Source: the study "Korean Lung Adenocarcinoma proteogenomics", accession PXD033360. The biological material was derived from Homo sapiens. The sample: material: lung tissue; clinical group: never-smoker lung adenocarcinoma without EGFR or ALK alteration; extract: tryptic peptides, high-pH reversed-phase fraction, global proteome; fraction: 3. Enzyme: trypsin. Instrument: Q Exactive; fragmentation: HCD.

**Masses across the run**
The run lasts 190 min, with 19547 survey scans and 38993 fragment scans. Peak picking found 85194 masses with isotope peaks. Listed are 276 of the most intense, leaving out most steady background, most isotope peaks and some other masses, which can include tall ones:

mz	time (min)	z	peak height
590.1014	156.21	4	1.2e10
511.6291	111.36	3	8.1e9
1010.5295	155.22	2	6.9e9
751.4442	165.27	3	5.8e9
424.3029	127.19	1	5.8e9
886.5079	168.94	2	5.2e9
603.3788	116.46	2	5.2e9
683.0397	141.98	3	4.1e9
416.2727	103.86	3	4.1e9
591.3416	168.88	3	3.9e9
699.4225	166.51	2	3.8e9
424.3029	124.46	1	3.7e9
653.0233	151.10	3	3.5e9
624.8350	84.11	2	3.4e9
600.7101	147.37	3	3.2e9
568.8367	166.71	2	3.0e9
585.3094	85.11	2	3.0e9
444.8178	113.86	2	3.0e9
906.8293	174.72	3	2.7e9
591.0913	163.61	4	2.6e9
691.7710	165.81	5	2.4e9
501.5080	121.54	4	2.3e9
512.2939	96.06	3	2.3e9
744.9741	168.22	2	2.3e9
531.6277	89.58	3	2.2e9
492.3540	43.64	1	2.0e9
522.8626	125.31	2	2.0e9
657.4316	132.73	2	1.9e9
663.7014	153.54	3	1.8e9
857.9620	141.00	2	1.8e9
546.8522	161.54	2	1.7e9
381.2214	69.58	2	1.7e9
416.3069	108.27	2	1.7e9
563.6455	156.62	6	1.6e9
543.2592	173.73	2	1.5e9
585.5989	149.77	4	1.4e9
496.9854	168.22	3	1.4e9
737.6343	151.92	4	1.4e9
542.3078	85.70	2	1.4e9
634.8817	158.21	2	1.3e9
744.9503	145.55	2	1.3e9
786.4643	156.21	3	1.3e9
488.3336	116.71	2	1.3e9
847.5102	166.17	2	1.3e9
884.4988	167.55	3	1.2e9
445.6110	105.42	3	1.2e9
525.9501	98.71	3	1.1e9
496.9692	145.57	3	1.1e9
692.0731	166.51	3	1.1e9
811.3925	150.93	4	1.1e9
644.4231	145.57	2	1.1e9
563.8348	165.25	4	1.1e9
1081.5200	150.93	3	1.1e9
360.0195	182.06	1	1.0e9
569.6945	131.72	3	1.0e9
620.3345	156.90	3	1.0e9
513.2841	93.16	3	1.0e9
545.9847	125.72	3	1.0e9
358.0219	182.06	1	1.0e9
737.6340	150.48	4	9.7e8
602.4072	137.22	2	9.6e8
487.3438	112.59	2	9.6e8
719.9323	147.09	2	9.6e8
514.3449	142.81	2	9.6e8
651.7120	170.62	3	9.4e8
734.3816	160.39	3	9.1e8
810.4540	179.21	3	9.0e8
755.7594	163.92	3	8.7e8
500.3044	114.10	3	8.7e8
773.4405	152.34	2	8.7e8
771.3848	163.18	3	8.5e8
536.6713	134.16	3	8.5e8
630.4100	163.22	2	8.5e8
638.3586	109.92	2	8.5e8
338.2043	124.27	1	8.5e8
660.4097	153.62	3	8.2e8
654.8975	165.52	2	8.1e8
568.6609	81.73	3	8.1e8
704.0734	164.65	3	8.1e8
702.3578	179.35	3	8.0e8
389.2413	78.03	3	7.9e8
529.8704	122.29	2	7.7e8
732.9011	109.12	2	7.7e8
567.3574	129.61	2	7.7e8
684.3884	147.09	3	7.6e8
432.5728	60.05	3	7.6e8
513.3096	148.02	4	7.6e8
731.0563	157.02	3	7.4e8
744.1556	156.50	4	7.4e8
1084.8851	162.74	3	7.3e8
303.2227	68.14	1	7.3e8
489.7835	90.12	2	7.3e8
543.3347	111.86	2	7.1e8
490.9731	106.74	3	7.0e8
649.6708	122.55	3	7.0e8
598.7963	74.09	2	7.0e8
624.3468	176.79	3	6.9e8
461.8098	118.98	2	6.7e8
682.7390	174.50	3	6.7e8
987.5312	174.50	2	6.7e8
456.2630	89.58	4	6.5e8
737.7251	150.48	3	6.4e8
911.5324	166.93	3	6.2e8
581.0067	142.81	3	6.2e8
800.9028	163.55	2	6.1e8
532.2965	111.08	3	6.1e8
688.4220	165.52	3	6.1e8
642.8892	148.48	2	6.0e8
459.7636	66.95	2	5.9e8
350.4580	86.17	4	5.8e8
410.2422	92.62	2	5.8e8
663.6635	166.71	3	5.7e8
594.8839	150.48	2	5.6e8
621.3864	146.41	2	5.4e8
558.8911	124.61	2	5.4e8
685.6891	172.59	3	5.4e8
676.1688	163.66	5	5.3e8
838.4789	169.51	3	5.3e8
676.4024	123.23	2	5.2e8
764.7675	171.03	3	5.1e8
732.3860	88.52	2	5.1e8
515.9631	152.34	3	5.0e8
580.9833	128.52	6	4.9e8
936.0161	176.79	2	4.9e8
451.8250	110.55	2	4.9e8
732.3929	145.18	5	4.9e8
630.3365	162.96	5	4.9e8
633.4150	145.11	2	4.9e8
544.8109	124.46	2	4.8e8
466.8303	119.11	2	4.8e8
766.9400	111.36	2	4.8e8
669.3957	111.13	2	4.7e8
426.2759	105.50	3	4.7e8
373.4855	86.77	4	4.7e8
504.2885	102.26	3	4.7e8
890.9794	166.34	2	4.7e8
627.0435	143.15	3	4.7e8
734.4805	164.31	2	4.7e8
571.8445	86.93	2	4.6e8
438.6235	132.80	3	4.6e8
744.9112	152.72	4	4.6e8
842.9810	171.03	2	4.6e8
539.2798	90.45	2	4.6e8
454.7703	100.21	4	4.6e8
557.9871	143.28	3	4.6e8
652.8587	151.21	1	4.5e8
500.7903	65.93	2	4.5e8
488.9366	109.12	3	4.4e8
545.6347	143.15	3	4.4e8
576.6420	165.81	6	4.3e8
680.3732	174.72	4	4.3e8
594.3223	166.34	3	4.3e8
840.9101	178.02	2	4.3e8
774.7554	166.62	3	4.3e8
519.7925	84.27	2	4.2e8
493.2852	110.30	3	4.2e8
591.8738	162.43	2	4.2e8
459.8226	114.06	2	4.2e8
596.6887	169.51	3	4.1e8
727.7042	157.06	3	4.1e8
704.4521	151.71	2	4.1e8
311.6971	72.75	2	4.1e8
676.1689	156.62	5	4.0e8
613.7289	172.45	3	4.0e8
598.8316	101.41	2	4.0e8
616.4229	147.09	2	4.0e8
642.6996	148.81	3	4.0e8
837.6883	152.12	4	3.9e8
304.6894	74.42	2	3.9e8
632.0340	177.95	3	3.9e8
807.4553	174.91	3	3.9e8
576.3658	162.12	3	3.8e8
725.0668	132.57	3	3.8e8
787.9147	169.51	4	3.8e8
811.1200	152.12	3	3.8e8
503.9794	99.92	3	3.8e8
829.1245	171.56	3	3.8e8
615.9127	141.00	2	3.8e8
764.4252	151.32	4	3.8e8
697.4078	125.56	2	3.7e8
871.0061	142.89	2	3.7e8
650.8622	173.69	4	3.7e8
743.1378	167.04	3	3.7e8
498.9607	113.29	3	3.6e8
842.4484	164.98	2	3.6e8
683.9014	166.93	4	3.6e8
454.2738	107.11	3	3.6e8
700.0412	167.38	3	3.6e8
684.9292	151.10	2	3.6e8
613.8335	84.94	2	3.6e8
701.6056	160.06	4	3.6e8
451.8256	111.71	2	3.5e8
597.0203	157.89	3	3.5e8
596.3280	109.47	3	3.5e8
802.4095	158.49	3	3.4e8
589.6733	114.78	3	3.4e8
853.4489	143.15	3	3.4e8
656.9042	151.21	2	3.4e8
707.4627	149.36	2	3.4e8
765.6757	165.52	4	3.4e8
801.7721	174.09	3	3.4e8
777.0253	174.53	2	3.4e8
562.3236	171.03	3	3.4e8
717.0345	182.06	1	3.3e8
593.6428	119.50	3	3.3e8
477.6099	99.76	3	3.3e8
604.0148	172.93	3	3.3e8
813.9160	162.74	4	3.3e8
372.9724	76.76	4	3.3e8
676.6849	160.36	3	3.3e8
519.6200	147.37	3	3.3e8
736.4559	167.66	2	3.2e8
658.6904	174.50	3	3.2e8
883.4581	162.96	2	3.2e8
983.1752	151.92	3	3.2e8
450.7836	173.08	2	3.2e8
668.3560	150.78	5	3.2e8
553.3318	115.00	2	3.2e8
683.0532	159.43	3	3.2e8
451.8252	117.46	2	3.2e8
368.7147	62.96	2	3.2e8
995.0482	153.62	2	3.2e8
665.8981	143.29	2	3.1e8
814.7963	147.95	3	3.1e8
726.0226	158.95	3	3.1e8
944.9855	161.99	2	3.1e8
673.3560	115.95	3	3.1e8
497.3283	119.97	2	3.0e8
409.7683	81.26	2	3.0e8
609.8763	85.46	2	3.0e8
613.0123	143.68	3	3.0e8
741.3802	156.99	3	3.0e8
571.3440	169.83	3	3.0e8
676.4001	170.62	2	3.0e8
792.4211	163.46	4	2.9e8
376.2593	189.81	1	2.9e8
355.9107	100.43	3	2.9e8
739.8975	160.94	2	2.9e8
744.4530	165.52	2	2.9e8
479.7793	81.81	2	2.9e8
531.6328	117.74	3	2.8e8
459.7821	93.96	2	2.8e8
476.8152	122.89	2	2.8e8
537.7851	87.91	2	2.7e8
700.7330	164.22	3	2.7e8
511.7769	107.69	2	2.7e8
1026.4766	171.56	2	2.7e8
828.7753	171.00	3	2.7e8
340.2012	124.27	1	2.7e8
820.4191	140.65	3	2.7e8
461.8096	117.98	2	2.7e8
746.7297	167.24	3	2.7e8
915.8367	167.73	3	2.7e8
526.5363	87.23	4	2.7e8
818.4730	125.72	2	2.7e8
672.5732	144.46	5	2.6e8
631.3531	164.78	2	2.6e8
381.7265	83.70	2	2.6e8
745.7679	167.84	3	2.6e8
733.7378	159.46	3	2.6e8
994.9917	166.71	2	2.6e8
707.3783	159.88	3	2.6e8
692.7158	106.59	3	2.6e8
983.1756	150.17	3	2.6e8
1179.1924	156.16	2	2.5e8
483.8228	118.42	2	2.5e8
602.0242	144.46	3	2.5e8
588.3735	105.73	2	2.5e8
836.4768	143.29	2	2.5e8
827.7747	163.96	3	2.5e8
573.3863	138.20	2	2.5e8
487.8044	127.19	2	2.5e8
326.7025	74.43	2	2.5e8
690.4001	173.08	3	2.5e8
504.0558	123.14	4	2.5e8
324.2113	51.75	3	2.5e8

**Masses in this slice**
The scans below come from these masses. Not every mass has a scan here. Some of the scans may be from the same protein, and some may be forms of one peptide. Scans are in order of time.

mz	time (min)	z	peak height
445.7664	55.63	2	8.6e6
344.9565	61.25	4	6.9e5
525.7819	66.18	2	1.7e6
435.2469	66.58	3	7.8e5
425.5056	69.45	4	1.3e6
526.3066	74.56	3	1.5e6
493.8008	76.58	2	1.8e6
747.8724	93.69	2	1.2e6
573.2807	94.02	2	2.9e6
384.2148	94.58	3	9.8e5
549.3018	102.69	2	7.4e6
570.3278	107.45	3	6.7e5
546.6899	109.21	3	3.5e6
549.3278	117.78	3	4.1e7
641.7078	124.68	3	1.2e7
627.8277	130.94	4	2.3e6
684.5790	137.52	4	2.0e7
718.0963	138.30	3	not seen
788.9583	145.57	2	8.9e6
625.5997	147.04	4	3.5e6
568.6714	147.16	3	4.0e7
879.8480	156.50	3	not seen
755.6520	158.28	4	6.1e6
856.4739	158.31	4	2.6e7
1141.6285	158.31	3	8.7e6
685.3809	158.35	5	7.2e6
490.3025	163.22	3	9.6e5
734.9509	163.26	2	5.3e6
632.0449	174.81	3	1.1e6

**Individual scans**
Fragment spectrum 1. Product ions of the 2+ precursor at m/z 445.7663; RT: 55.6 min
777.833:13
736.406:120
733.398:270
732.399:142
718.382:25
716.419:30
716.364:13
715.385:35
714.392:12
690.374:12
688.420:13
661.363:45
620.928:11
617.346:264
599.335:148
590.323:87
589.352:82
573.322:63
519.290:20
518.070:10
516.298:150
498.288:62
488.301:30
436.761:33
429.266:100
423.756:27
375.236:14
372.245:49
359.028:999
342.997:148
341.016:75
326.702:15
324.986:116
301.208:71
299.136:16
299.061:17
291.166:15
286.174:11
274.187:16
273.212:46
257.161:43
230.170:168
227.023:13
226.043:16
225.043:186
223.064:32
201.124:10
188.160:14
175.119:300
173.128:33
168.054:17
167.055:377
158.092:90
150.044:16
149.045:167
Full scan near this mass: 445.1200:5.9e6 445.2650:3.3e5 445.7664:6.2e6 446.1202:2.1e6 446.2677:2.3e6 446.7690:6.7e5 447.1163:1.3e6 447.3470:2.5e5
Ion assignments:
- 158.092: y1-NH3
- 175.119: y1
- 230.170: intact tag
- 257.161: y2-NH3
- 273.212: a1
- 274.187: y2
- 301.208: b1
- 372.245: b2
- 375.236: y3
- 429.266: b3
- 436.761: parent-H2O++
- 488.301: a4
- 498.288: b4-H2O
- 516.298: b4
- 519.290: y5
- 589.352: a5
- 590.323: y6
- 599.335: b5-H2O
- 617.346: b5
- 688.420: a6
- 716.419: b6
Rank 1: [+229.1629]-AAGSTVR (prob. 0.99)

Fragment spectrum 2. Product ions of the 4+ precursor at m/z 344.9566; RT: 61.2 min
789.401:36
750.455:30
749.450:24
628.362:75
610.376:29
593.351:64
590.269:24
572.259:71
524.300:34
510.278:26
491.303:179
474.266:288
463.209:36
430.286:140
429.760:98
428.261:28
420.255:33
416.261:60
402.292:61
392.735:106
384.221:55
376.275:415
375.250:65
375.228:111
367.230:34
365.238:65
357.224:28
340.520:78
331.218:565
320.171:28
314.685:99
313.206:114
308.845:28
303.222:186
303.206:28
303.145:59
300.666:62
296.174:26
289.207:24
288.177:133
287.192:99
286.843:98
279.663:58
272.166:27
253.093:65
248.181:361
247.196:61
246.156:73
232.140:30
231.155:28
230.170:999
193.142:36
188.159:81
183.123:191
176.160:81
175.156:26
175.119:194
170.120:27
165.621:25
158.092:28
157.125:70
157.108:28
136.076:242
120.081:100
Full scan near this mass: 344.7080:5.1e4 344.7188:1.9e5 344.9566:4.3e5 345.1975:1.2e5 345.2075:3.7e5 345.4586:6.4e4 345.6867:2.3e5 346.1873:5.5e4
Ion assignments:
- 136.076: imm(Y)
- 230.170: intact tag
- 246.156: y2++
- 253.093: int(HD)
- 296.174: b5+++
- 303.222: a1
- 314.685: y3++
- 320.171: int(YR)
- 331.218: b1
- 375.228: b4++
- 376.275: y1
- 384.221: y4-NH3++
- 392.735: y4++
- 402.292: a2
- 430.286: b2
- 474.266: y5++
- 491.303: y2
- 572.259: int(YRHD)
- 593.351: b3
- 628.362: y3
- 749.450: b4
Rank 1: [+229.1629]-TVYRHDK[+229.1629] (prob. 0.99)

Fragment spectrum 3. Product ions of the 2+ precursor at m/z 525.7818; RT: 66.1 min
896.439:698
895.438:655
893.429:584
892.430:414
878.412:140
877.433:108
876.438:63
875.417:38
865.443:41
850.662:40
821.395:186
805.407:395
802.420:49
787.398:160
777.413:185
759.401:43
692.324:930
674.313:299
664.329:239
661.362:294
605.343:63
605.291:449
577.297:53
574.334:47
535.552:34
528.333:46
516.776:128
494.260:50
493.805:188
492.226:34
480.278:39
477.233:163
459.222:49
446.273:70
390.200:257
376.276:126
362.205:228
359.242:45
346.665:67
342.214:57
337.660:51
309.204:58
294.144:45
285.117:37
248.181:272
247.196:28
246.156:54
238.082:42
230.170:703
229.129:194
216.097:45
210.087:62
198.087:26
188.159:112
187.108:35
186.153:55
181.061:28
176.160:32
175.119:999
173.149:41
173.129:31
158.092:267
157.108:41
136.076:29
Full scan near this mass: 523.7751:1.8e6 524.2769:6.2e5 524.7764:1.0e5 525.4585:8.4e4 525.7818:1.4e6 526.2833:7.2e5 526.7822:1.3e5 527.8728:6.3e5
Ion assignments:
- 157.108: y1-H2O
- 158.092: y1-NH3
- 175.119: y1
- 198.087: int(SQ-H2O)
- 216.097: int(SQ)
- 229.129: y2-NH3
- 230.170: intact tag
- 246.156: y2
- 342.214: y3-NH3
- 359.242: y3
- 362.205: a1
- 390.200: b1
- 446.273: y4
- 459.222: b2-H2O
- 477.233: b2
- 516.776: parent-H2O++
- 574.334: y5
- 577.297: a3
- 605.291: b3
- 661.362: y6
- 664.329: a4
- 674.313: b4-H2O
- 692.324: b4
- 777.413: a5
- 787.398: b5-H2O
- 805.407: b5
- 876.438: b6
Rank 1: [+229.1629]-C[+57.0215]SQSLAR (prob. 0.99)

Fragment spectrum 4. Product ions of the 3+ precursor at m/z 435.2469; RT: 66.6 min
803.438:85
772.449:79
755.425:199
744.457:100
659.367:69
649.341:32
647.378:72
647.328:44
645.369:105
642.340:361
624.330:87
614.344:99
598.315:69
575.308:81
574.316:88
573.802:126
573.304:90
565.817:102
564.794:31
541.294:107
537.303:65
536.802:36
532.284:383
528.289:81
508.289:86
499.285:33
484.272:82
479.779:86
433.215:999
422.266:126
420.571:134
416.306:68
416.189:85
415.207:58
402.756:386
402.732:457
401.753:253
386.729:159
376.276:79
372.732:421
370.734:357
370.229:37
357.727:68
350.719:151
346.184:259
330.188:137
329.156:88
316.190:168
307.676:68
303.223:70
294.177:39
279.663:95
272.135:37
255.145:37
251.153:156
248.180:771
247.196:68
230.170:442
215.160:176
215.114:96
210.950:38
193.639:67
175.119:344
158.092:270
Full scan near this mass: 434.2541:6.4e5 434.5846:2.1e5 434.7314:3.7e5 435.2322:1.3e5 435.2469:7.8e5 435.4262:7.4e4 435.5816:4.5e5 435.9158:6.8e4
Ion assignments:
- 158.092: y1-NH3
- 175.119: y1
- 193.639: b1++
- 215.114: y2-NH3
- 230.170: intact tag
- 251.153: b2++
- 272.135: y3-NH3
- 279.663: b3++
- 329.156: y4-NH3
- 330.188: b4++
- 346.184: y4
- 386.729: b5++
- 415.207: y5-H2O
- 416.189: y5-NH3
- 433.215: y5
- 479.779: b7++
- 484.272: b2-NH3
- 499.285: b8-H2O++
- 508.289: b8++
- 528.289: b9-NH3++
- 532.284: y6
- 536.802: b9++
- 541.294: b3-NH3
- 642.340: b4-NH3
- 645.369: y7
- 659.367: b4
- 744.457: a5
- 755.425: b5-NH3
- 772.449: b5
- 803.438: y9
Rank 1: [+229.1629]-RDGTLVSGGGR (prob. 0.55) / [+229.1629]-RDGTVLSGGGR (prob. 0.20) / anything else (prob. 0.25)
Two adjacent residues could be the other way round.

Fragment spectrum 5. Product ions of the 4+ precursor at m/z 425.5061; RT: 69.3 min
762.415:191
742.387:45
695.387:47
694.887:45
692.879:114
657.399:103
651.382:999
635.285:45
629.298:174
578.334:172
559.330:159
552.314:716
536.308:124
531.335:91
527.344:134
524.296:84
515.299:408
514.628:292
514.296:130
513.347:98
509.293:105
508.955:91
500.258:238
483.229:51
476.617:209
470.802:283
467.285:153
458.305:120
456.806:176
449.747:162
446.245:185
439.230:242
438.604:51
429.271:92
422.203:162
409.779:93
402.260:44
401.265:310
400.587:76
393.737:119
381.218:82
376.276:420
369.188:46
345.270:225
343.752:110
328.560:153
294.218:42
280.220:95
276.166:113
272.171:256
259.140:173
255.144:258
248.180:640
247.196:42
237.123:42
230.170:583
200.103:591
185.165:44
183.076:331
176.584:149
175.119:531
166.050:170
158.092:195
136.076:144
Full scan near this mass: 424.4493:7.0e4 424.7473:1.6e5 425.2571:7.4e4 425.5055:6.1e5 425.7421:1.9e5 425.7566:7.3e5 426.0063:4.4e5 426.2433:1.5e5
Ion assignments:
- 158.092: y1-NH3
- 175.119: y1
- 230.170: intact tag
- 255.144: y2-NH3
- 272.171: y2
- 294.218: b1++
- 343.752: b2++
- 369.188: y3-NH3
- 400.587: b6+++
- 401.265: b3++
- 438.604: b7+++
- 449.747: y7++
- 470.802: b4-NH3++
- 476.617: b8+++
- 483.229: y4-NH3
- 500.258: y4
- 527.344: b5-NH3++
- 629.298: y5
- 657.399: b7++
- 742.387: y6
Rank 1: [+229.1629]-K[+229.1629]VDRIENNPR (prob. 0.99)

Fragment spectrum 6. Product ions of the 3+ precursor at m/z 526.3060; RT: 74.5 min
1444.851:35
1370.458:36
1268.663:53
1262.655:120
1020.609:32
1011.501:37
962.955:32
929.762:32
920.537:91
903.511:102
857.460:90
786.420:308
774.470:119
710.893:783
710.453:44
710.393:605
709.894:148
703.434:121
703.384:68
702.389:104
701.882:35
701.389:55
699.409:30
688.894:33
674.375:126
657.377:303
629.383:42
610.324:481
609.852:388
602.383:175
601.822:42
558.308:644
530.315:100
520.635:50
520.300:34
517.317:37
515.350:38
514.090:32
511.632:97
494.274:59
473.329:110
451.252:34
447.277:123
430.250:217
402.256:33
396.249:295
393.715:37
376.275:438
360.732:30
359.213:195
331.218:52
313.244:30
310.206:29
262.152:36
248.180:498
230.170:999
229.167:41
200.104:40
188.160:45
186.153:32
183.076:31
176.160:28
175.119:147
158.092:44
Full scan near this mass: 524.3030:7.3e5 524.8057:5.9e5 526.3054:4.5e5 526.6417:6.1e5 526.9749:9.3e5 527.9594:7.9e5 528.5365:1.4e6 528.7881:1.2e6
Ion assignments:
- 200.104: int(AQ)
- 230.170: intact tag
- 310.206: y3++
- 331.218: a1
- 359.213: b1
- 360.732: y4++
- 376.275: y1
- 396.249: y5++
- 402.256: a2
- 430.250: b2
- 515.350: y2-NH3
- 520.300: parent-H2O+++
- 520.635: parent-NH3+++
- 530.315: a3
- 558.308: b3
- 602.383: y3-NH3
- 609.852: y9++
- 629.383: a4
- 657.377: b4
- 703.434: y4-NH3
- 774.470: y5-NH3
- 786.420: b5
- 857.460: b6
- 903.511: y6-NH3
- 920.537: y6
Rank 1: [+229.1629]-EAQVEATSRK[+229.1629] (prob. 0.99)

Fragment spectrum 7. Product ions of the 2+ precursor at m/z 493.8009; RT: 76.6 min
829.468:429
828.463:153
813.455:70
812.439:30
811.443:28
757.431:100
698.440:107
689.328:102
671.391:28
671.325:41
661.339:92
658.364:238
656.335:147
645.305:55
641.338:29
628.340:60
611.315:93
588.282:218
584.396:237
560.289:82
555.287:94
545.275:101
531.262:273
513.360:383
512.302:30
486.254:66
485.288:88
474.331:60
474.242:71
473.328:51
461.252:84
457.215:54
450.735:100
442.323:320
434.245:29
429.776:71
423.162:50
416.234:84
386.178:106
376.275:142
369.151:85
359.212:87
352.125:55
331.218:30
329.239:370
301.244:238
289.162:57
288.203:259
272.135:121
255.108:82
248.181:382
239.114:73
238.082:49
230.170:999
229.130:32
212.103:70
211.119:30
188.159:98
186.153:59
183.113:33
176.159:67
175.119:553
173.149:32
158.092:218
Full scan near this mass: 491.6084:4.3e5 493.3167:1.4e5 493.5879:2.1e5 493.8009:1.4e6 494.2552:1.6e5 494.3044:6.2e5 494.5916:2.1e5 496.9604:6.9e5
Ion assignments:
- 158.092: y1-NH3
- 175.119: y1
- 230.170: intact tag
- 272.135: y2-NH3
- 289.162: y2
- 301.244: a1
- 329.239: b1
- 386.178: y3-NH3
- 442.323: b2
- 457.215: y4-NH3
- 474.242: y4
- 485.288: parent-NH3++
- 513.360: b3
- 545.275: y5
- 584.396: b4
- 641.338: y6-NH3
- 658.364: y6
- 698.440: b5
Rank 1: [+229.1629]-VIAANNR (prob. 0.99)

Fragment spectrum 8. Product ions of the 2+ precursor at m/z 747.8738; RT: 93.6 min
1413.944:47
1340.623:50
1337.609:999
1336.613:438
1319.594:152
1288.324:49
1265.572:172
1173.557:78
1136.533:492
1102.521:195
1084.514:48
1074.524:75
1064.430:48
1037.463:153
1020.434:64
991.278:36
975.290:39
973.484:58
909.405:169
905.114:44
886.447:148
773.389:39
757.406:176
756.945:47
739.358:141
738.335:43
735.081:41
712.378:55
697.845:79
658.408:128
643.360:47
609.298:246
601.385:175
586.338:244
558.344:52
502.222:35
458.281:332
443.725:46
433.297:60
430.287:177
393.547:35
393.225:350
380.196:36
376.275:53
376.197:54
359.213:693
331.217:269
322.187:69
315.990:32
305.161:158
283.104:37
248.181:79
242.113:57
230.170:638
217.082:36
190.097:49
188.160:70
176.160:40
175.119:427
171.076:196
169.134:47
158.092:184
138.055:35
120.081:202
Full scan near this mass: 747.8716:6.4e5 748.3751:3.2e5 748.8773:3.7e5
Ion assignments:
- 120.081: imm(F)
- 158.092: y1-NH3
- 175.119: y1
- 217.082: int(ES)
- 230.170: intact tag
- 305.161: y2-NH3
- 322.187: y2
- 331.217: a1
- 359.213: b1
- 376.197: y3-NH3
- 393.225: y3
- 430.287: a2
- 458.281: b2
- 558.344: a3
- 586.338: b3
- 609.298: y5
- 643.360: b4
- 738.335: y6
- 739.358: parent-NH3++
- 757.406: b5
- 886.447: b6
- 909.405: y8
- 973.484: b7
- 1020.434: y9-NH3
- 1037.463: y9
- 1074.524: a8
- 1084.514: b8-H2O
- 1102.521: b8
- 1136.533: y10
- 1173.557: b9
Rank 1: [+229.1629]-EVQGNESEAFR (prob. 0.99)

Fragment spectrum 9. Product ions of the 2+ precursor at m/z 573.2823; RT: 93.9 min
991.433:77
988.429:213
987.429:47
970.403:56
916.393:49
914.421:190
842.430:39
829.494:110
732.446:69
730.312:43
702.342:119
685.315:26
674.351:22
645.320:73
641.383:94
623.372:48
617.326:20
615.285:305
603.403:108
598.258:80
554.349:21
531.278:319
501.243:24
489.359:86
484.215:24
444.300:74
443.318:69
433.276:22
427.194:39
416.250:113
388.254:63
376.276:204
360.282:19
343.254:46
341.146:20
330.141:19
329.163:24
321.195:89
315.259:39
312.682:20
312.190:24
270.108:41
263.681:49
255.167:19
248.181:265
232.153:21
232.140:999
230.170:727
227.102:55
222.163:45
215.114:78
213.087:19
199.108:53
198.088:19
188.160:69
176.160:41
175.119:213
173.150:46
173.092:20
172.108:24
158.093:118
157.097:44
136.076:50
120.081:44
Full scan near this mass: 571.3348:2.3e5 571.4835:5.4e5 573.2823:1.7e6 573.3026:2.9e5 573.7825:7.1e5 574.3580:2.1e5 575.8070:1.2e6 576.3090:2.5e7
Ion assignments:
- 158.093: y1-NH3
- 175.119: y1
- 213.087: int(PD)
- 215.114: y2-NH3
- 230.170: intact tag
- 232.140: y2
- 270.108: int(GPD)
- 330.141: y3-NH3
- 388.254: a1
- 416.250: b1
- 427.194: y4-NH3
- 484.215: y5-NH3
- 501.243: y5
- 531.278: b2
- 598.258: y6-NH3
- 615.285: y6
- 617.326: a3
- 645.320: b3
- 674.351: a4
- 685.315: b4-NH3
- 702.342: b4
- 730.312: y7
- 914.421: b6
Rank 1: [+229.1629]-WDNGPDGR (prob. 0.99)

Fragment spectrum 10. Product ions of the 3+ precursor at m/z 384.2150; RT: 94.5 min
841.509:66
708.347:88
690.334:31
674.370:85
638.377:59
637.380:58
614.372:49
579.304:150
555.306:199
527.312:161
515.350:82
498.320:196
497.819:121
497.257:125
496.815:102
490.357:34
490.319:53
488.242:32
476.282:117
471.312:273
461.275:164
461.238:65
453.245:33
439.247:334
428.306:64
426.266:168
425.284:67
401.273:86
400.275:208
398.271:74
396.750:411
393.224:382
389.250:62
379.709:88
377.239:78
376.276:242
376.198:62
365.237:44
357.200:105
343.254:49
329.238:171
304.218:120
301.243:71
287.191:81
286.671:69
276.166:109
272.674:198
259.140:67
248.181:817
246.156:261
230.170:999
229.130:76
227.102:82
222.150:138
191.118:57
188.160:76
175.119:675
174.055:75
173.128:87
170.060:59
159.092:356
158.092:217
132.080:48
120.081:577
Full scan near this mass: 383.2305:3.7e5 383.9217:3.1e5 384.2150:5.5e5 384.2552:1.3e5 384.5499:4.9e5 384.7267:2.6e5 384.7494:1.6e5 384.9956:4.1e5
Ion assignments:
- 120.081: imm(F)
- 158.092: y1-NH3
- 159.092: imm(W)
- 175.119: y1
- 222.150: b2++
- 229.130: y2-NH3
- 230.170: intact tag
- 246.156: y2
- 286.671: b3++
- 287.191: b1
- 376.198: y3-NH3
- 379.709: b4++
- 393.224: y3
- 425.284: b2-H2O
- 426.266: b2-NH3
- 453.245: b5++
- 555.306: b3-NH3
- 579.304: y4
- 690.334: y5-H2O
- 708.347: y5
Rank 1: [+229.1629]-GREWFAR (prob. 0.99)

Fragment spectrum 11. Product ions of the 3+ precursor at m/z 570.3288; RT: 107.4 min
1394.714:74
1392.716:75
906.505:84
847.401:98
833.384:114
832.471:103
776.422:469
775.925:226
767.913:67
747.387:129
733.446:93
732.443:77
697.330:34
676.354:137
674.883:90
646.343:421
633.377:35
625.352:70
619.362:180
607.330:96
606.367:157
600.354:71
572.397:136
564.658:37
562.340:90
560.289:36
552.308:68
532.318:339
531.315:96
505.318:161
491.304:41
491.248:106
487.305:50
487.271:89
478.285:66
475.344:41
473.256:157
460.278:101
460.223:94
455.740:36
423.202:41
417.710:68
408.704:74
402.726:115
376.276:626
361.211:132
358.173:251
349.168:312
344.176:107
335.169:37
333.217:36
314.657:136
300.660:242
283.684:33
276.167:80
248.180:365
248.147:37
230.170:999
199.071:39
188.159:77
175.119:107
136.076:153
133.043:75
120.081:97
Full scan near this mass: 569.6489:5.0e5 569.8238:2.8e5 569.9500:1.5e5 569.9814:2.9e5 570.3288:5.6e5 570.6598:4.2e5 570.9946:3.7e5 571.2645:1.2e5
Ion assignments:
- 230.170: intact tag
- 333.217: a1
- 361.211: b1
- 376.276: y1
- 460.278: b2
- 487.305: y2-H2O
- 505.318: y2
- 531.315: b3
- 532.318: y7++
- 552.308: b8++
- 606.367: y3
- 625.352: y9++
- 646.343: b4
- 674.883: y10++
- 747.387: b5
- 832.471: y5-NH3
Rank 1: [+229.1629]-MVADTISRTEK[+229.1629] (prob. 0.99)

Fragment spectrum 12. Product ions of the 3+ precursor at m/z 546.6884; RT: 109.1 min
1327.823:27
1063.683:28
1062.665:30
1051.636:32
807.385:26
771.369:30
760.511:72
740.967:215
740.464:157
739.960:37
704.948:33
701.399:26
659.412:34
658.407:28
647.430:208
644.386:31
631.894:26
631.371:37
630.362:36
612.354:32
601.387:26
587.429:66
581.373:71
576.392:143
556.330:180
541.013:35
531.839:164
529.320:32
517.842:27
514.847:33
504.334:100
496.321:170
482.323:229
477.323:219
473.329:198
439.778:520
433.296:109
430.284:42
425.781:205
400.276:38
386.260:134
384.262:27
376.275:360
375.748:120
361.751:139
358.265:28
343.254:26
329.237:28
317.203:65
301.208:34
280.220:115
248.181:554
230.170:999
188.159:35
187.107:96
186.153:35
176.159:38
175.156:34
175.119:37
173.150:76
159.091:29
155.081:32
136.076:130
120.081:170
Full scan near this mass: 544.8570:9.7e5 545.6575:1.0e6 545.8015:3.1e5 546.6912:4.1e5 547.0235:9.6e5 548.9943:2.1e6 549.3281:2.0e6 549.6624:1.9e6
Ion assignments:
- 136.076: imm(Y)
- 230.170: intact tag
- 358.265: y1-H2O
- 375.748: b2++
- 376.275: y1
- 439.778: b3++
- 477.323: y2
- 496.321: b4++
- 531.839: b5++
- 541.013: parent-NH3+++
- 576.392: y3
- 581.373: b6++
- 587.429: b1
- 631.894: b7++
- 647.430: y4
- 760.511: y5
- 1051.636: y7
- 1062.665: b5
Rank 1: [+229.1629]-K[+229.1629]YQIAVTK[+229.1629] (prob. 0.90) / [+229.1629]-K[+229.1629]YQLAVTK[+229.1629] (prob. 0.05)
The sequence fits with Ile and with Leu.

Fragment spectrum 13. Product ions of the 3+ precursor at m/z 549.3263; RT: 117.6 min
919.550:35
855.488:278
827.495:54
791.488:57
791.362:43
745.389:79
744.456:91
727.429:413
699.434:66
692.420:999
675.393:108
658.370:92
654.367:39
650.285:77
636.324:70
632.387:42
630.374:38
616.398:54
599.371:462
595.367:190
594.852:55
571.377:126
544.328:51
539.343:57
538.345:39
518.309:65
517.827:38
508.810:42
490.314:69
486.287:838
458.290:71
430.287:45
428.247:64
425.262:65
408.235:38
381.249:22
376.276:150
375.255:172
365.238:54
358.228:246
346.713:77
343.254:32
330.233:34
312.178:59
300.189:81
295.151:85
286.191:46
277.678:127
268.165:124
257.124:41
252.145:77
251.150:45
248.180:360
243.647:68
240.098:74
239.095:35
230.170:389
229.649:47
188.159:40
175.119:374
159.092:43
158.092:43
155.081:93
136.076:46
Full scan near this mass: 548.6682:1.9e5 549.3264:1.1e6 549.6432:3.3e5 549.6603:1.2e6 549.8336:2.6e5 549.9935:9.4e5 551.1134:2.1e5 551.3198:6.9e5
Ion assignments:
- 155.081: int(PG)
- 158.092: y1-NH3
- 175.119: y1
- 230.170: intact tag
- 251.150: int(LH)
- 257.124: int(QQ)
- 268.165: int(PGL)
- 295.151: y2-NH3
- 312.178: y2
- 330.233: a1
- 346.713: y6++
- 358.228: b1
- 381.249: int(PGLL)
- 408.235: y3-NH3
- 425.262: y3
- 458.290: a2
- 486.287: b2
- 518.309: int(PGLLH)
- 538.345: y4
- 571.377: a3
- 595.367: y5
- 599.371: b3
- 675.393: y6-NH3
- 692.420: y6
- 699.434: a4
- 727.429: b4
- 791.488: y7
- 827.495: a5
- 855.488: b5
- 919.550: y8
Rank 1: [+229.1629]-QQLQQVPGLLHR (prob. 0.99)

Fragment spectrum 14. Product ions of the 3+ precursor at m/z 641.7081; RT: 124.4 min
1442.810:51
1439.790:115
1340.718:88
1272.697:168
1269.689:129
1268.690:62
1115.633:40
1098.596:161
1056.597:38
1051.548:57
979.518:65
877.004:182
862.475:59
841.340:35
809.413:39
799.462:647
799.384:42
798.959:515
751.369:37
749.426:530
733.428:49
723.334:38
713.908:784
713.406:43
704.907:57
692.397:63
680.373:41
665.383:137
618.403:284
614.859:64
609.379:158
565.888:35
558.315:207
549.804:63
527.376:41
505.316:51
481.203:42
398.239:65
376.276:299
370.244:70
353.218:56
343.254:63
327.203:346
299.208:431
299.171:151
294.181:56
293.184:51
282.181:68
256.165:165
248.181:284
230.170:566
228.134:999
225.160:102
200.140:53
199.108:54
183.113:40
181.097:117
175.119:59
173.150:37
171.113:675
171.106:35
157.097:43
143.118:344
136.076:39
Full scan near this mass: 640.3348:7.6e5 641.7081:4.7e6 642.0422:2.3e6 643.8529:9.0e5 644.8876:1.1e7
Ion assignments:
- 143.118: a2
- 157.097: int(GV)
- 171.113: b2
- 181.097: int(PT-H2O)
- 199.108: int(PT)
- 200.140: a3
- 228.134: b3
- 230.170: intact tag
- 256.165: int(GVV)
- 299.208: a4
- 327.203: b4
- 376.276: y1
- 505.316: y2
- 549.804: y7-NH3++
- 558.315: y7++
- 614.859: y8++
- 618.403: y3
- 665.383: y9++
- 704.907: y10-H2O++
- 713.908: y10++
- 733.428: y4
- 749.426: y11++
- 798.959: y12++
- 799.462: y12++ isotope
- 862.475: y5
- 877.004: y14++
- 1098.596: y7-NH3
- 1115.633: y7
Rank 1: VAGVVAPTLPREDLEK[+229.1629] (prob. 0.99)

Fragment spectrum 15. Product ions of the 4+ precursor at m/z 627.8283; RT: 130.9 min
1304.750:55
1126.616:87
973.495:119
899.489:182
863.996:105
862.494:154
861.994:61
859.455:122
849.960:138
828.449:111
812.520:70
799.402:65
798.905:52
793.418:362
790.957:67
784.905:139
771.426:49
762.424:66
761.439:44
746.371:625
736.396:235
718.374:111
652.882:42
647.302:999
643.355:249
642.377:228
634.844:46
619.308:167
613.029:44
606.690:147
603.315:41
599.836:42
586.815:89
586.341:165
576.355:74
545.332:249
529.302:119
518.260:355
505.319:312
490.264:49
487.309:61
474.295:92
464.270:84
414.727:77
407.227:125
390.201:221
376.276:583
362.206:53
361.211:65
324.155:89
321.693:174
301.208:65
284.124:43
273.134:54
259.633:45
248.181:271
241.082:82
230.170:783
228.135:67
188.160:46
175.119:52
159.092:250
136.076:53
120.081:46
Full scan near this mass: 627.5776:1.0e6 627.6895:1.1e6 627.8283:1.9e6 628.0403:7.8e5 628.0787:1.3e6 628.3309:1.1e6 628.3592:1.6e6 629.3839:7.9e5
Ion assignments:
- 159.092: imm(W)
- 228.135: int(IN)
- 230.170: intact tag
- 376.276: y1
- 390.201: b1
- 487.309: y2-H2O
- 490.264: a2
- 505.319: y2
- 518.260: b2
- 576.355: y3
- 619.308: a3
- 647.302: b3
- 718.374: a4
- 746.371: b4
- 859.455: b5
- 973.495: b6
Rank 1: [+229.1629]-C[+57.0215]QEVINWLDRNQM[+15.9949]AEK[+229.1629] (prob. 0.90)
Probable co-eluting peptide: [+229.1629]-MLAPEGALNIHEK[+229.1629] [z=3] - b2 474.295, b3 545.332, y3 642.377, b5 771.426, b6 828.449, b7 899.489, b9 1126.616

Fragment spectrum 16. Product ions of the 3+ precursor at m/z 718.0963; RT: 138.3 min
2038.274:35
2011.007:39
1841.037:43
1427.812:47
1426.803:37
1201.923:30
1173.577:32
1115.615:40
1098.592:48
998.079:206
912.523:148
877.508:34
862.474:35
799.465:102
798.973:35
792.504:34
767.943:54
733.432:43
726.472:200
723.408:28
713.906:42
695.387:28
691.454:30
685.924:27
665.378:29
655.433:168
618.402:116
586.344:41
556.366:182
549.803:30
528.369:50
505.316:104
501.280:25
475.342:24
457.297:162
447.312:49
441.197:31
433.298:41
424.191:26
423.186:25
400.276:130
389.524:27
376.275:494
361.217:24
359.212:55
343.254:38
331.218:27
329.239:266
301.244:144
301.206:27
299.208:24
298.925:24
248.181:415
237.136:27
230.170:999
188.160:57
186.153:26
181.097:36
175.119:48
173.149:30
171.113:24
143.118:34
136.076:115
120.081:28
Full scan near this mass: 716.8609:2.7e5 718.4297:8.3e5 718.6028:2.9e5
Compared with scan 14, the neutral mass is about 229.16 Da heavier. Shared peaks include that scan's y1, y2, y3, y4, y5, y7, y9++ and y10++. Shifted by that mass: scan 14's b2 to 400.276, b3 to 457.297, b4 to 556.366.
Ion assignments:
- 143.118: int(VA-CO)
- 171.113: int(VA)
- 230.170: intact tag
- 301.244: a1
- 329.239: b1
- 376.275: y1
- 400.276: b2
- 457.297: b3
- 501.280: y6-NH3++
- 505.316: y2
- 528.369: a4
- 549.803: y7-NH3++
- 556.366: b4
- 618.402: y3
- 655.433: b5
- 665.378: y9++
- 713.906: y10++
- 726.472: b6
- 733.432: y4
- 767.943: b13++
- 862.474: y5
- 912.523: y15++
- 1098.592: y7-NH3
- 1115.615: y7
- 1426.803: y10
- 1427.812: y10 isotope
Rank 1: [+229.1629]-VAGVVAPTLPREDLEK[+229.1629] (prob. 0.99)

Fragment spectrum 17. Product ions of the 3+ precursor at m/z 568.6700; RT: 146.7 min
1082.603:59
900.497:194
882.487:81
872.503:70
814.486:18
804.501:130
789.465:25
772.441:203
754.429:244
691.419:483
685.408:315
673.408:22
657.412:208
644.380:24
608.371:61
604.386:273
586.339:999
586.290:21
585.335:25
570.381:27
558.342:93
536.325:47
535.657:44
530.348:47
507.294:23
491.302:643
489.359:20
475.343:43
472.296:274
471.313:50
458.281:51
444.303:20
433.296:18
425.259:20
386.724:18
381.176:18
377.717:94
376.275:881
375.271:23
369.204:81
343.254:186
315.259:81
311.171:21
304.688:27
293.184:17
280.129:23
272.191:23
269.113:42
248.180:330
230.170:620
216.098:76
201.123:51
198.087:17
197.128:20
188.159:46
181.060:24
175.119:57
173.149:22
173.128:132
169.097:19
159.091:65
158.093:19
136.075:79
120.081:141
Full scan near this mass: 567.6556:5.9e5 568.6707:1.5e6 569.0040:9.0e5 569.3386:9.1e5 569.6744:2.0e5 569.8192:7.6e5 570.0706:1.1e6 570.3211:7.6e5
Ion assignments:
- 173.128: int(LS-CO)
- 198.087: int(SQ-H2O)
- 201.123: int(LS)
- 216.098: int(SQ)
- 230.170: intact tag
- 315.259: a1
- 343.254: b1
- 376.275: y1
- 444.303: a2
- 472.296: b2
- 491.302: y2
- 558.342: a3
- 586.339: b3
- 604.386: y3
- 657.412: a4
- 673.408: y4-H2O
- 685.408: b4
- 691.419: y4
- 754.429: b5-H2O
- 772.441: b5
- 804.501: y5
- 872.503: a6
- 882.487: b6-H2O
- 900.497: b6
- 1082.603: b8-H2O
Rank 1: [+229.1629]-LENVSQLSLDK[+229.1629] (prob. 0.99)

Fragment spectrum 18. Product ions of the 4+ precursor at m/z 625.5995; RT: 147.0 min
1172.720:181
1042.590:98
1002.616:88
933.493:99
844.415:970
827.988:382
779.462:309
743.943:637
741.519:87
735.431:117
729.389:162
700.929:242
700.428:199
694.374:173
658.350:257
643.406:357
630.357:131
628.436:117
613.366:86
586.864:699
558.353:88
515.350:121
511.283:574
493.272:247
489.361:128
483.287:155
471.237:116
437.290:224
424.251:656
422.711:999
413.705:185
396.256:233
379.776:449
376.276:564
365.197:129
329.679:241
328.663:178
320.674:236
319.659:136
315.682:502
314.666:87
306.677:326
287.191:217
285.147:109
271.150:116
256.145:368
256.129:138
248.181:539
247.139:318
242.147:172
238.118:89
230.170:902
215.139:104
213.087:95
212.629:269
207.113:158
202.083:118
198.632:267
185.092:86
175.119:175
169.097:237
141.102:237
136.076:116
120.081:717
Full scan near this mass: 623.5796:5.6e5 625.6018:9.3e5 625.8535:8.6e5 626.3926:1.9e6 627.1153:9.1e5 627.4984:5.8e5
Ion assignments:
- 120.081: imm(F)
- 141.102: int(PA-CO)
- 169.097: int(PA)
- 185.092: int(DP-CO)
- 202.083: int(SN)
- 212.629: b2++
- 213.087: int(DP)
- 230.170: intact tag
- 238.118: int(PAS-H2O)
- 247.139: b3-H2O++
- 256.129: int(PAS)
- 256.145: b3++
- 287.191: b1
- 320.674: b4-H2O++
- 329.679: b4++
- 365.197: b5++
- 376.276: y1
- 379.776: y4++
- 396.256: a2
- 413.705: b6-H2O++
- 422.711: b6++
- 424.251: b2
- 437.290: y5++
- 471.237: b7++
- 483.287: a3
- 493.272: b3-H2O
- 511.283: b3
- 515.350: y2-NH3
- 558.353: y7++
- 586.864: y8++
- 628.436: y3-NH3
- 630.357: a4
- 643.406: y9++
- 658.350: b4
- 700.428: y10++
- 700.929: y10++ isotope
- 729.389: b5
- 735.431: y11-NH3++
- 741.519: y4-NH3
- 743.943: y11++
- 779.462: y12++
- 827.988: y13++
- 844.415: b6
- 1002.616: y6
- 1172.720: y8
Rank 1: [+229.1629]-GHSFADPASNLGLEDIIRK[+229.1629] via the M+1 peak (prob. 0.99)

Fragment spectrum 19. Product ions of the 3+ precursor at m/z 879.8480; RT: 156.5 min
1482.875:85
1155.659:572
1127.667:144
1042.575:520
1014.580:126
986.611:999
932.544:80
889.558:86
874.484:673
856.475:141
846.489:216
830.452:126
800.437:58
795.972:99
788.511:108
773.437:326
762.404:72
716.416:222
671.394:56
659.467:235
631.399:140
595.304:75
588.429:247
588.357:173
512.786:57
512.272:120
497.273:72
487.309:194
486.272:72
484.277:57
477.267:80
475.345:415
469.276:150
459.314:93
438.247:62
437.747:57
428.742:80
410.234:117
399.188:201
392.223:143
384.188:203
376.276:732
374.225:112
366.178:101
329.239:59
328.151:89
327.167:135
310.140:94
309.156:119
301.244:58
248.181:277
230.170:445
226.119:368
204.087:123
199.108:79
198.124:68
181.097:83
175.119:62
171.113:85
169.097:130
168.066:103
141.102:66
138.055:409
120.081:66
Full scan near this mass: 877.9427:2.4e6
Ion assignments:
- 141.102: int(PA-CO)
- 169.097: int(PA)
- 171.113: int(GI)
- 181.097: int(TP-H2O)
- 198.124: int(PQ-CO)
- 199.108: int(TP)
- 226.119: int(PQ)
- 230.170: intact tag
- 309.156: int(PQT-H2O)
- 310.140: int(PTE-H2O)
- 327.167: int(PQT)
- 328.151: int(PTE)
- 374.225: b2
- 376.276: y1
- 384.188: int(QGTP)
- 399.188: int(PTEA)
- 459.314: a3
- 475.345: y2
- 487.309: b3
- 497.273: int(PQTGI)
- 512.272: int(PTEAL)
- 588.357: b4
- 588.429: y3
- 659.467: y4
- 716.416: b5
- 773.437: b6
- 788.511: y5
- 846.489: a7
- 856.475: b7-H2O
- 874.484: b7
- 889.558: y6
- 986.611: y7
- 1014.580: a9
- 1042.575: b9
- 1127.667: a10
- 1155.659: b10
- 1482.875: y12
Rank 1: [+229.1629]-GSITQGTPALPQTGIPTEALVK[+229.1629] (prob. 0.99)

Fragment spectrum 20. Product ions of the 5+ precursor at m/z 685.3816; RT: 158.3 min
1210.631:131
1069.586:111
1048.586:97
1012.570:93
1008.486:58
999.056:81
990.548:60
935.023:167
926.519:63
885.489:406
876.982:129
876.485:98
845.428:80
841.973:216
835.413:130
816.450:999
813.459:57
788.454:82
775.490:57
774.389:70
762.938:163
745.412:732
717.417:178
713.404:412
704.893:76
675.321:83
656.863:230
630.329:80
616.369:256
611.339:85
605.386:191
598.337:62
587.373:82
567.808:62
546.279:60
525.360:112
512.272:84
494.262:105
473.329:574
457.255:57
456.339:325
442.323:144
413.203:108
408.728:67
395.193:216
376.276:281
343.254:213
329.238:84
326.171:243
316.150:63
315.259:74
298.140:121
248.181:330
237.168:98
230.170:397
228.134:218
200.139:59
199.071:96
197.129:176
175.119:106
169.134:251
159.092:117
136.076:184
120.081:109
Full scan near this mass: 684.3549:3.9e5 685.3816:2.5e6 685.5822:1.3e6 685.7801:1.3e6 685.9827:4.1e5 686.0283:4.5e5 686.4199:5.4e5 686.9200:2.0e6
Ion assignments:
- 169.134: int(PV-CO)
- 197.129: int(PV)
- 200.139: int(VQ-CO)
- 228.134: int(VQ)
- 230.170: intact tag
- 237.168: y2++
- 298.140: int(EAP)
- 315.259: a1
- 316.150: int(VES)
- 326.171: int(PVE)
- 343.254: b1
- 376.276: y1
- 413.203: int(PVES)
- 456.339: b2
- 473.329: y2
- 512.272: int(PVESV)
- 587.373: y3
- 611.339: int(PVESVV)
- 616.369: b3
- 656.863: y10++
- 704.893: y11-NH3++
- 713.404: y11++
- 717.417: a4
- 745.412: b4
- 762.938: y12++
- 788.454: a5
- 813.459: y13++
- 816.450: b5
- 841.973: y14++
- 876.485: y15-H2O++
- 876.982: y15-NH3++
- 885.489: y15++
- 926.519: y16-NH3++
- 935.023: y16++
- 990.548: y17-NH3++
- 999.056: y17++
- 1012.570: b7
- 1048.586: y18++
- 1069.586: y8
- 1210.631: b9-H2O
Rank 1: [+229.1629]-ILC[+57.0215]EAPVESVVQVSGTVISRPAGQENPK[+229.1629] (prob. 0.99)

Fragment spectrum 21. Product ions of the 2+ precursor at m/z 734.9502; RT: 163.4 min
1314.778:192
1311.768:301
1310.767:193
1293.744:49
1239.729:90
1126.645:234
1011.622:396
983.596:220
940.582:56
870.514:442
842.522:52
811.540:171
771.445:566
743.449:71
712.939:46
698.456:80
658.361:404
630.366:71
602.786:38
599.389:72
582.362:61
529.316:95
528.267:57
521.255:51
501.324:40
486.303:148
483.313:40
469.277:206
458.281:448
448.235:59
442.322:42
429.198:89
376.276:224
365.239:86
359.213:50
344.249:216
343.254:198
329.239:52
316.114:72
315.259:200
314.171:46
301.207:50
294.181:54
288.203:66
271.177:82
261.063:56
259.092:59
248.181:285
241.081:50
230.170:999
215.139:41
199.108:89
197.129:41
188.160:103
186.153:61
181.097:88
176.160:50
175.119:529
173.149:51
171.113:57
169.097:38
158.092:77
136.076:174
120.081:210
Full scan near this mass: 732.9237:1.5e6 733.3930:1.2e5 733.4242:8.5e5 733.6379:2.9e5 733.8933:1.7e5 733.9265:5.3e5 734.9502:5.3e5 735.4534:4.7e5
Ion assignments:
- 158.092: y1-NH3
- 171.113: int(PT-CO)
- 175.119: y1
- 181.097: int(PT-H2O)
- 197.129: int(TI-H2O)
- 199.108: int(PT)
- 215.139: int(TI)
- 230.170: intact tag
- 271.177: y2-NH3
- 288.203: y2
- 314.171: int(AEL)
- 315.259: a1
- 316.114: int(DAE)
- 343.254: b1
- 429.198: int(DAEL)
- 458.281: b2
- 469.277: y4-NH3
- 486.303: y4
- 501.324: a3
- 529.316: b3
- 582.362: y5-NH3
- 599.389: y5
- 630.366: a4
- 658.361: b4
- 698.456: y6
- 743.449: a5
- 771.445: b5
- 811.540: y7
- 842.522: a6
- 870.514: b6
- 940.582: y8
- 983.596: b7
- 1011.622: y9
- 1126.645: y10
Rank 1: [+229.1629]-IDAELVLPTIR (prob. 0.99)

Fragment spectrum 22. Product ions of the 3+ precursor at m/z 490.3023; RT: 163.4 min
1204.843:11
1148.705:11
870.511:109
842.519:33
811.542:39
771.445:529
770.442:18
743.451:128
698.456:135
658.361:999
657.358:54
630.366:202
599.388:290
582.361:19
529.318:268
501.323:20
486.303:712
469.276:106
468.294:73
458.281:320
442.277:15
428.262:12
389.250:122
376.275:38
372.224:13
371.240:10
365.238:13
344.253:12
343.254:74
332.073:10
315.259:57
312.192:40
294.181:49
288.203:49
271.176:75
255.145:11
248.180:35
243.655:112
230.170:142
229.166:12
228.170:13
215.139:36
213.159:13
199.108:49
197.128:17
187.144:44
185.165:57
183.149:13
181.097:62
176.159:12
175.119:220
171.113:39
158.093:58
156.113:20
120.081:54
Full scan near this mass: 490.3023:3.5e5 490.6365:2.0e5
The same neutral mass as scan 21, in a different charge state and at about the same time. The peaks in common include scan 21's b5, b6, y1, y2, y4, y5, y6 and y7.
Ion assignments:
- 158.093: y1-NH3
- 171.113: int(PT-CO)
- 175.119: y1
- 181.097: int(PT-H2O)
- 185.165: int(LV-CO)
- 187.144: int(TI-CO)
- 197.128: int(TI-H2O)
- 199.108: int(PT)
- 213.159: int(LV)
- 215.139: int(TI)
- 230.170: intact tag
- 243.655: y4++
- 271.176: y2-NH3
- 288.203: y2
- 294.181: int(LPT-H2O)
- 312.192: int(LPT)
- 315.259: a1
- 343.254: b1
- 371.240: y3-H2O
- 372.224: y3-NH3
- 389.250: y3
- 458.281: b2
- 468.294: y4-H2O
- 469.276: y4-NH3
- 486.303: y4
- 501.323: a3
- 529.318: b3
- 582.361: y5-NH3
- 599.388: y5
- 630.366: a4
- 658.361: b4
- 698.456: y6
- 743.451: a5
- 771.445: b5
- 811.542: y7
- 842.519: a6
- 870.511: b6
Rank 1: [+229.1629]-IDAELVLPTIR (prob. 0.99)

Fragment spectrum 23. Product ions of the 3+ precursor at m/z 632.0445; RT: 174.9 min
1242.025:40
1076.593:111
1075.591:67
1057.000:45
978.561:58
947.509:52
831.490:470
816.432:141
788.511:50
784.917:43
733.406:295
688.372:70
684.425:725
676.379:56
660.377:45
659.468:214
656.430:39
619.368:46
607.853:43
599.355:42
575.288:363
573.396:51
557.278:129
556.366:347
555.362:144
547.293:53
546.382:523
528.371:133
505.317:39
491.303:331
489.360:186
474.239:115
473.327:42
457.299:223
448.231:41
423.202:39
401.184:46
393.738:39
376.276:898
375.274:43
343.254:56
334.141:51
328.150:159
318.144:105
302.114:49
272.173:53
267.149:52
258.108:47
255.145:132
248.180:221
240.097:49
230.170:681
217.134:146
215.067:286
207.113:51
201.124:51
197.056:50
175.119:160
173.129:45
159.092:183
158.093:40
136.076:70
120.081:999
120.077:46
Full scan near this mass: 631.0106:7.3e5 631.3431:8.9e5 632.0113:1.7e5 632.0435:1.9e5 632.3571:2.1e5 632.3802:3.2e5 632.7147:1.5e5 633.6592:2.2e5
Ion assignments:
- 120.081: imm(F)
- 230.170: intact tag
- 240.097: int(QE-H2O)
- 258.108: int(QE)
- 343.254: b1
- 376.276: y1
- 423.202: int(QFF)
- 457.299: b2
- 489.360: y2
- 528.371: a3
- 546.382: y3
- 556.366: b3
- 656.430: a4
- 659.468: y4
- 684.425: b4
- 788.511: y5
- 831.490: b5
- 978.561: b6
Rank 1: [+229.1629]-LNVQFFQELGLK[+229.1629] (prob. 0.99)

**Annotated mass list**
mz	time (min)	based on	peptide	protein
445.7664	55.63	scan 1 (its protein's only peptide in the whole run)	[+229.1629]-AAGSTVR	SEC61B (rests on one peptide)
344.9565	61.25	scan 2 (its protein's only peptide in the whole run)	[+229.1629]-TVYRHDK[+229.1629]	RAB3D (rests on one peptide)
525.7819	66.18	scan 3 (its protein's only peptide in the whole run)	[+229.1629]-C[+57.0215]SQSLAR	NOTCH3 (rests on one peptide)
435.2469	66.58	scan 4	[+229.1629]-RDGTLVSGGGR (uncertain)	-
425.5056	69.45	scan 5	[+229.1629]-K[+229.1629]VDRIENNPR	NCOR1
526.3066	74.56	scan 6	[+229.1629]-EAQVEATSRK[+229.1629]	TOP3B
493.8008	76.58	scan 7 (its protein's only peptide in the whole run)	[+229.1629]-VIAANNR	IMPA1 (rests on one peptide)
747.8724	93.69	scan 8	[+229.1629]-EVQGNESEAFR	VIL1
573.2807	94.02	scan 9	[+229.1629]-WDNGPDGR	TTLL12
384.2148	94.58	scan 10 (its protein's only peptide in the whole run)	[+229.1629]-GREWFAR	KIAA0513 (rests on one peptide)
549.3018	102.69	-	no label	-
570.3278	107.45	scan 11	[+229.1629]-MVADTISRTEK[+229.1629]	VIL1
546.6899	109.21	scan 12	[+229.1629]-K[+229.1629]YQIAVTK[+229.1629]	SMC1A (or a close relative)
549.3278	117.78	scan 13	[+229.1629]-QQLQQVPGLLHR	TTLL12
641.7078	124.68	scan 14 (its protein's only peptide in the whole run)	VAGVVAPTLPREDLEK[+229.1629]	RECQL (rests on one peptide)
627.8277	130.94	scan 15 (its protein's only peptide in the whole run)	[+229.1629]-C[+57.0215]QEVINWLDRNQM[+15.9949]AEK[+229.1629]	HSPA2 (rests on one peptide)
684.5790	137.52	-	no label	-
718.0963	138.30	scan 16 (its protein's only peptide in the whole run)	[+229.1629]-VAGVVAPTLPREDLEK[+229.1629]	RECQL (rests on one peptide)
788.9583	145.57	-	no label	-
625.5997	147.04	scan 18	[+229.1629]-GHSFADPASNLGLEDIIRK[+229.1629] via the M+1 peak	NCOR1
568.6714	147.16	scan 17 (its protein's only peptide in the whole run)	[+229.1629]-LENVSQLSLDK[+229.1629]	PARG (rests on one peptide)
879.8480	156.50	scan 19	[+229.1629]-GSITQGTPALPQTGIPTEALVK[+229.1629]	NCOR1
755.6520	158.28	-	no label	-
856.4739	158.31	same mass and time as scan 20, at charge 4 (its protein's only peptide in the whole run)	[+229.1629]-ILC[+57.0215]EAPVESVVQVSGTVISRPAGQENPK[+229.1629]	DARS2 (rests on one peptide)
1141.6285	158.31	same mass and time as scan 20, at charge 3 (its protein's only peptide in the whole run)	[+229.1629]-ILC[+57.0215]EAPVESVVQVSGTVISRPAGQENPK[+229.1629]	DARS2 (rests on one peptide)
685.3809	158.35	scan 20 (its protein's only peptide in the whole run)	[+229.1629]-ILC[+57.0215]EAPVESVVQVSGTVISRPAGQENPK[+229.1629]	DARS2 (rests on one peptide)
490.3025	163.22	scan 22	[+229.1629]-IDAELVLPTIR	TOP3B
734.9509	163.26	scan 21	[+229.1629]-IDAELVLPTIR	TOP3B
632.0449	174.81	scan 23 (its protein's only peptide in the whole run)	[+229.1629]-LNVQFFQELGLK[+229.1629]	MTERF2 (rests on one peptide)

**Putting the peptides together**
- Scans 5, 18 and 19: 3 peptides of Nuclear receptor corepressor 1 (NCOR1, O75376). These scans cover residues 321-330, 1163-1184 and 2251-2269 of its 2440 residues.
- Scans 6, 21 and 22: 2 peptides of DNA topoisomerase 3-beta-1 (TOP3B, O95985). These scans cover residues 282-291 and 551-561 of its 862 residues.
- Scans 8 and 11: 2 peptides of Villin-1 (VIL1, P09327). These scans cover residues 98-108 and 572-582 of its 827 residues.
- Scans 9 and 13: 2 peptides of Tubulin--tyrosine ligase-like protein 12 (TTLL12, Q14166). These scans cover residues 133-144 and 589-596 of its 644 residues.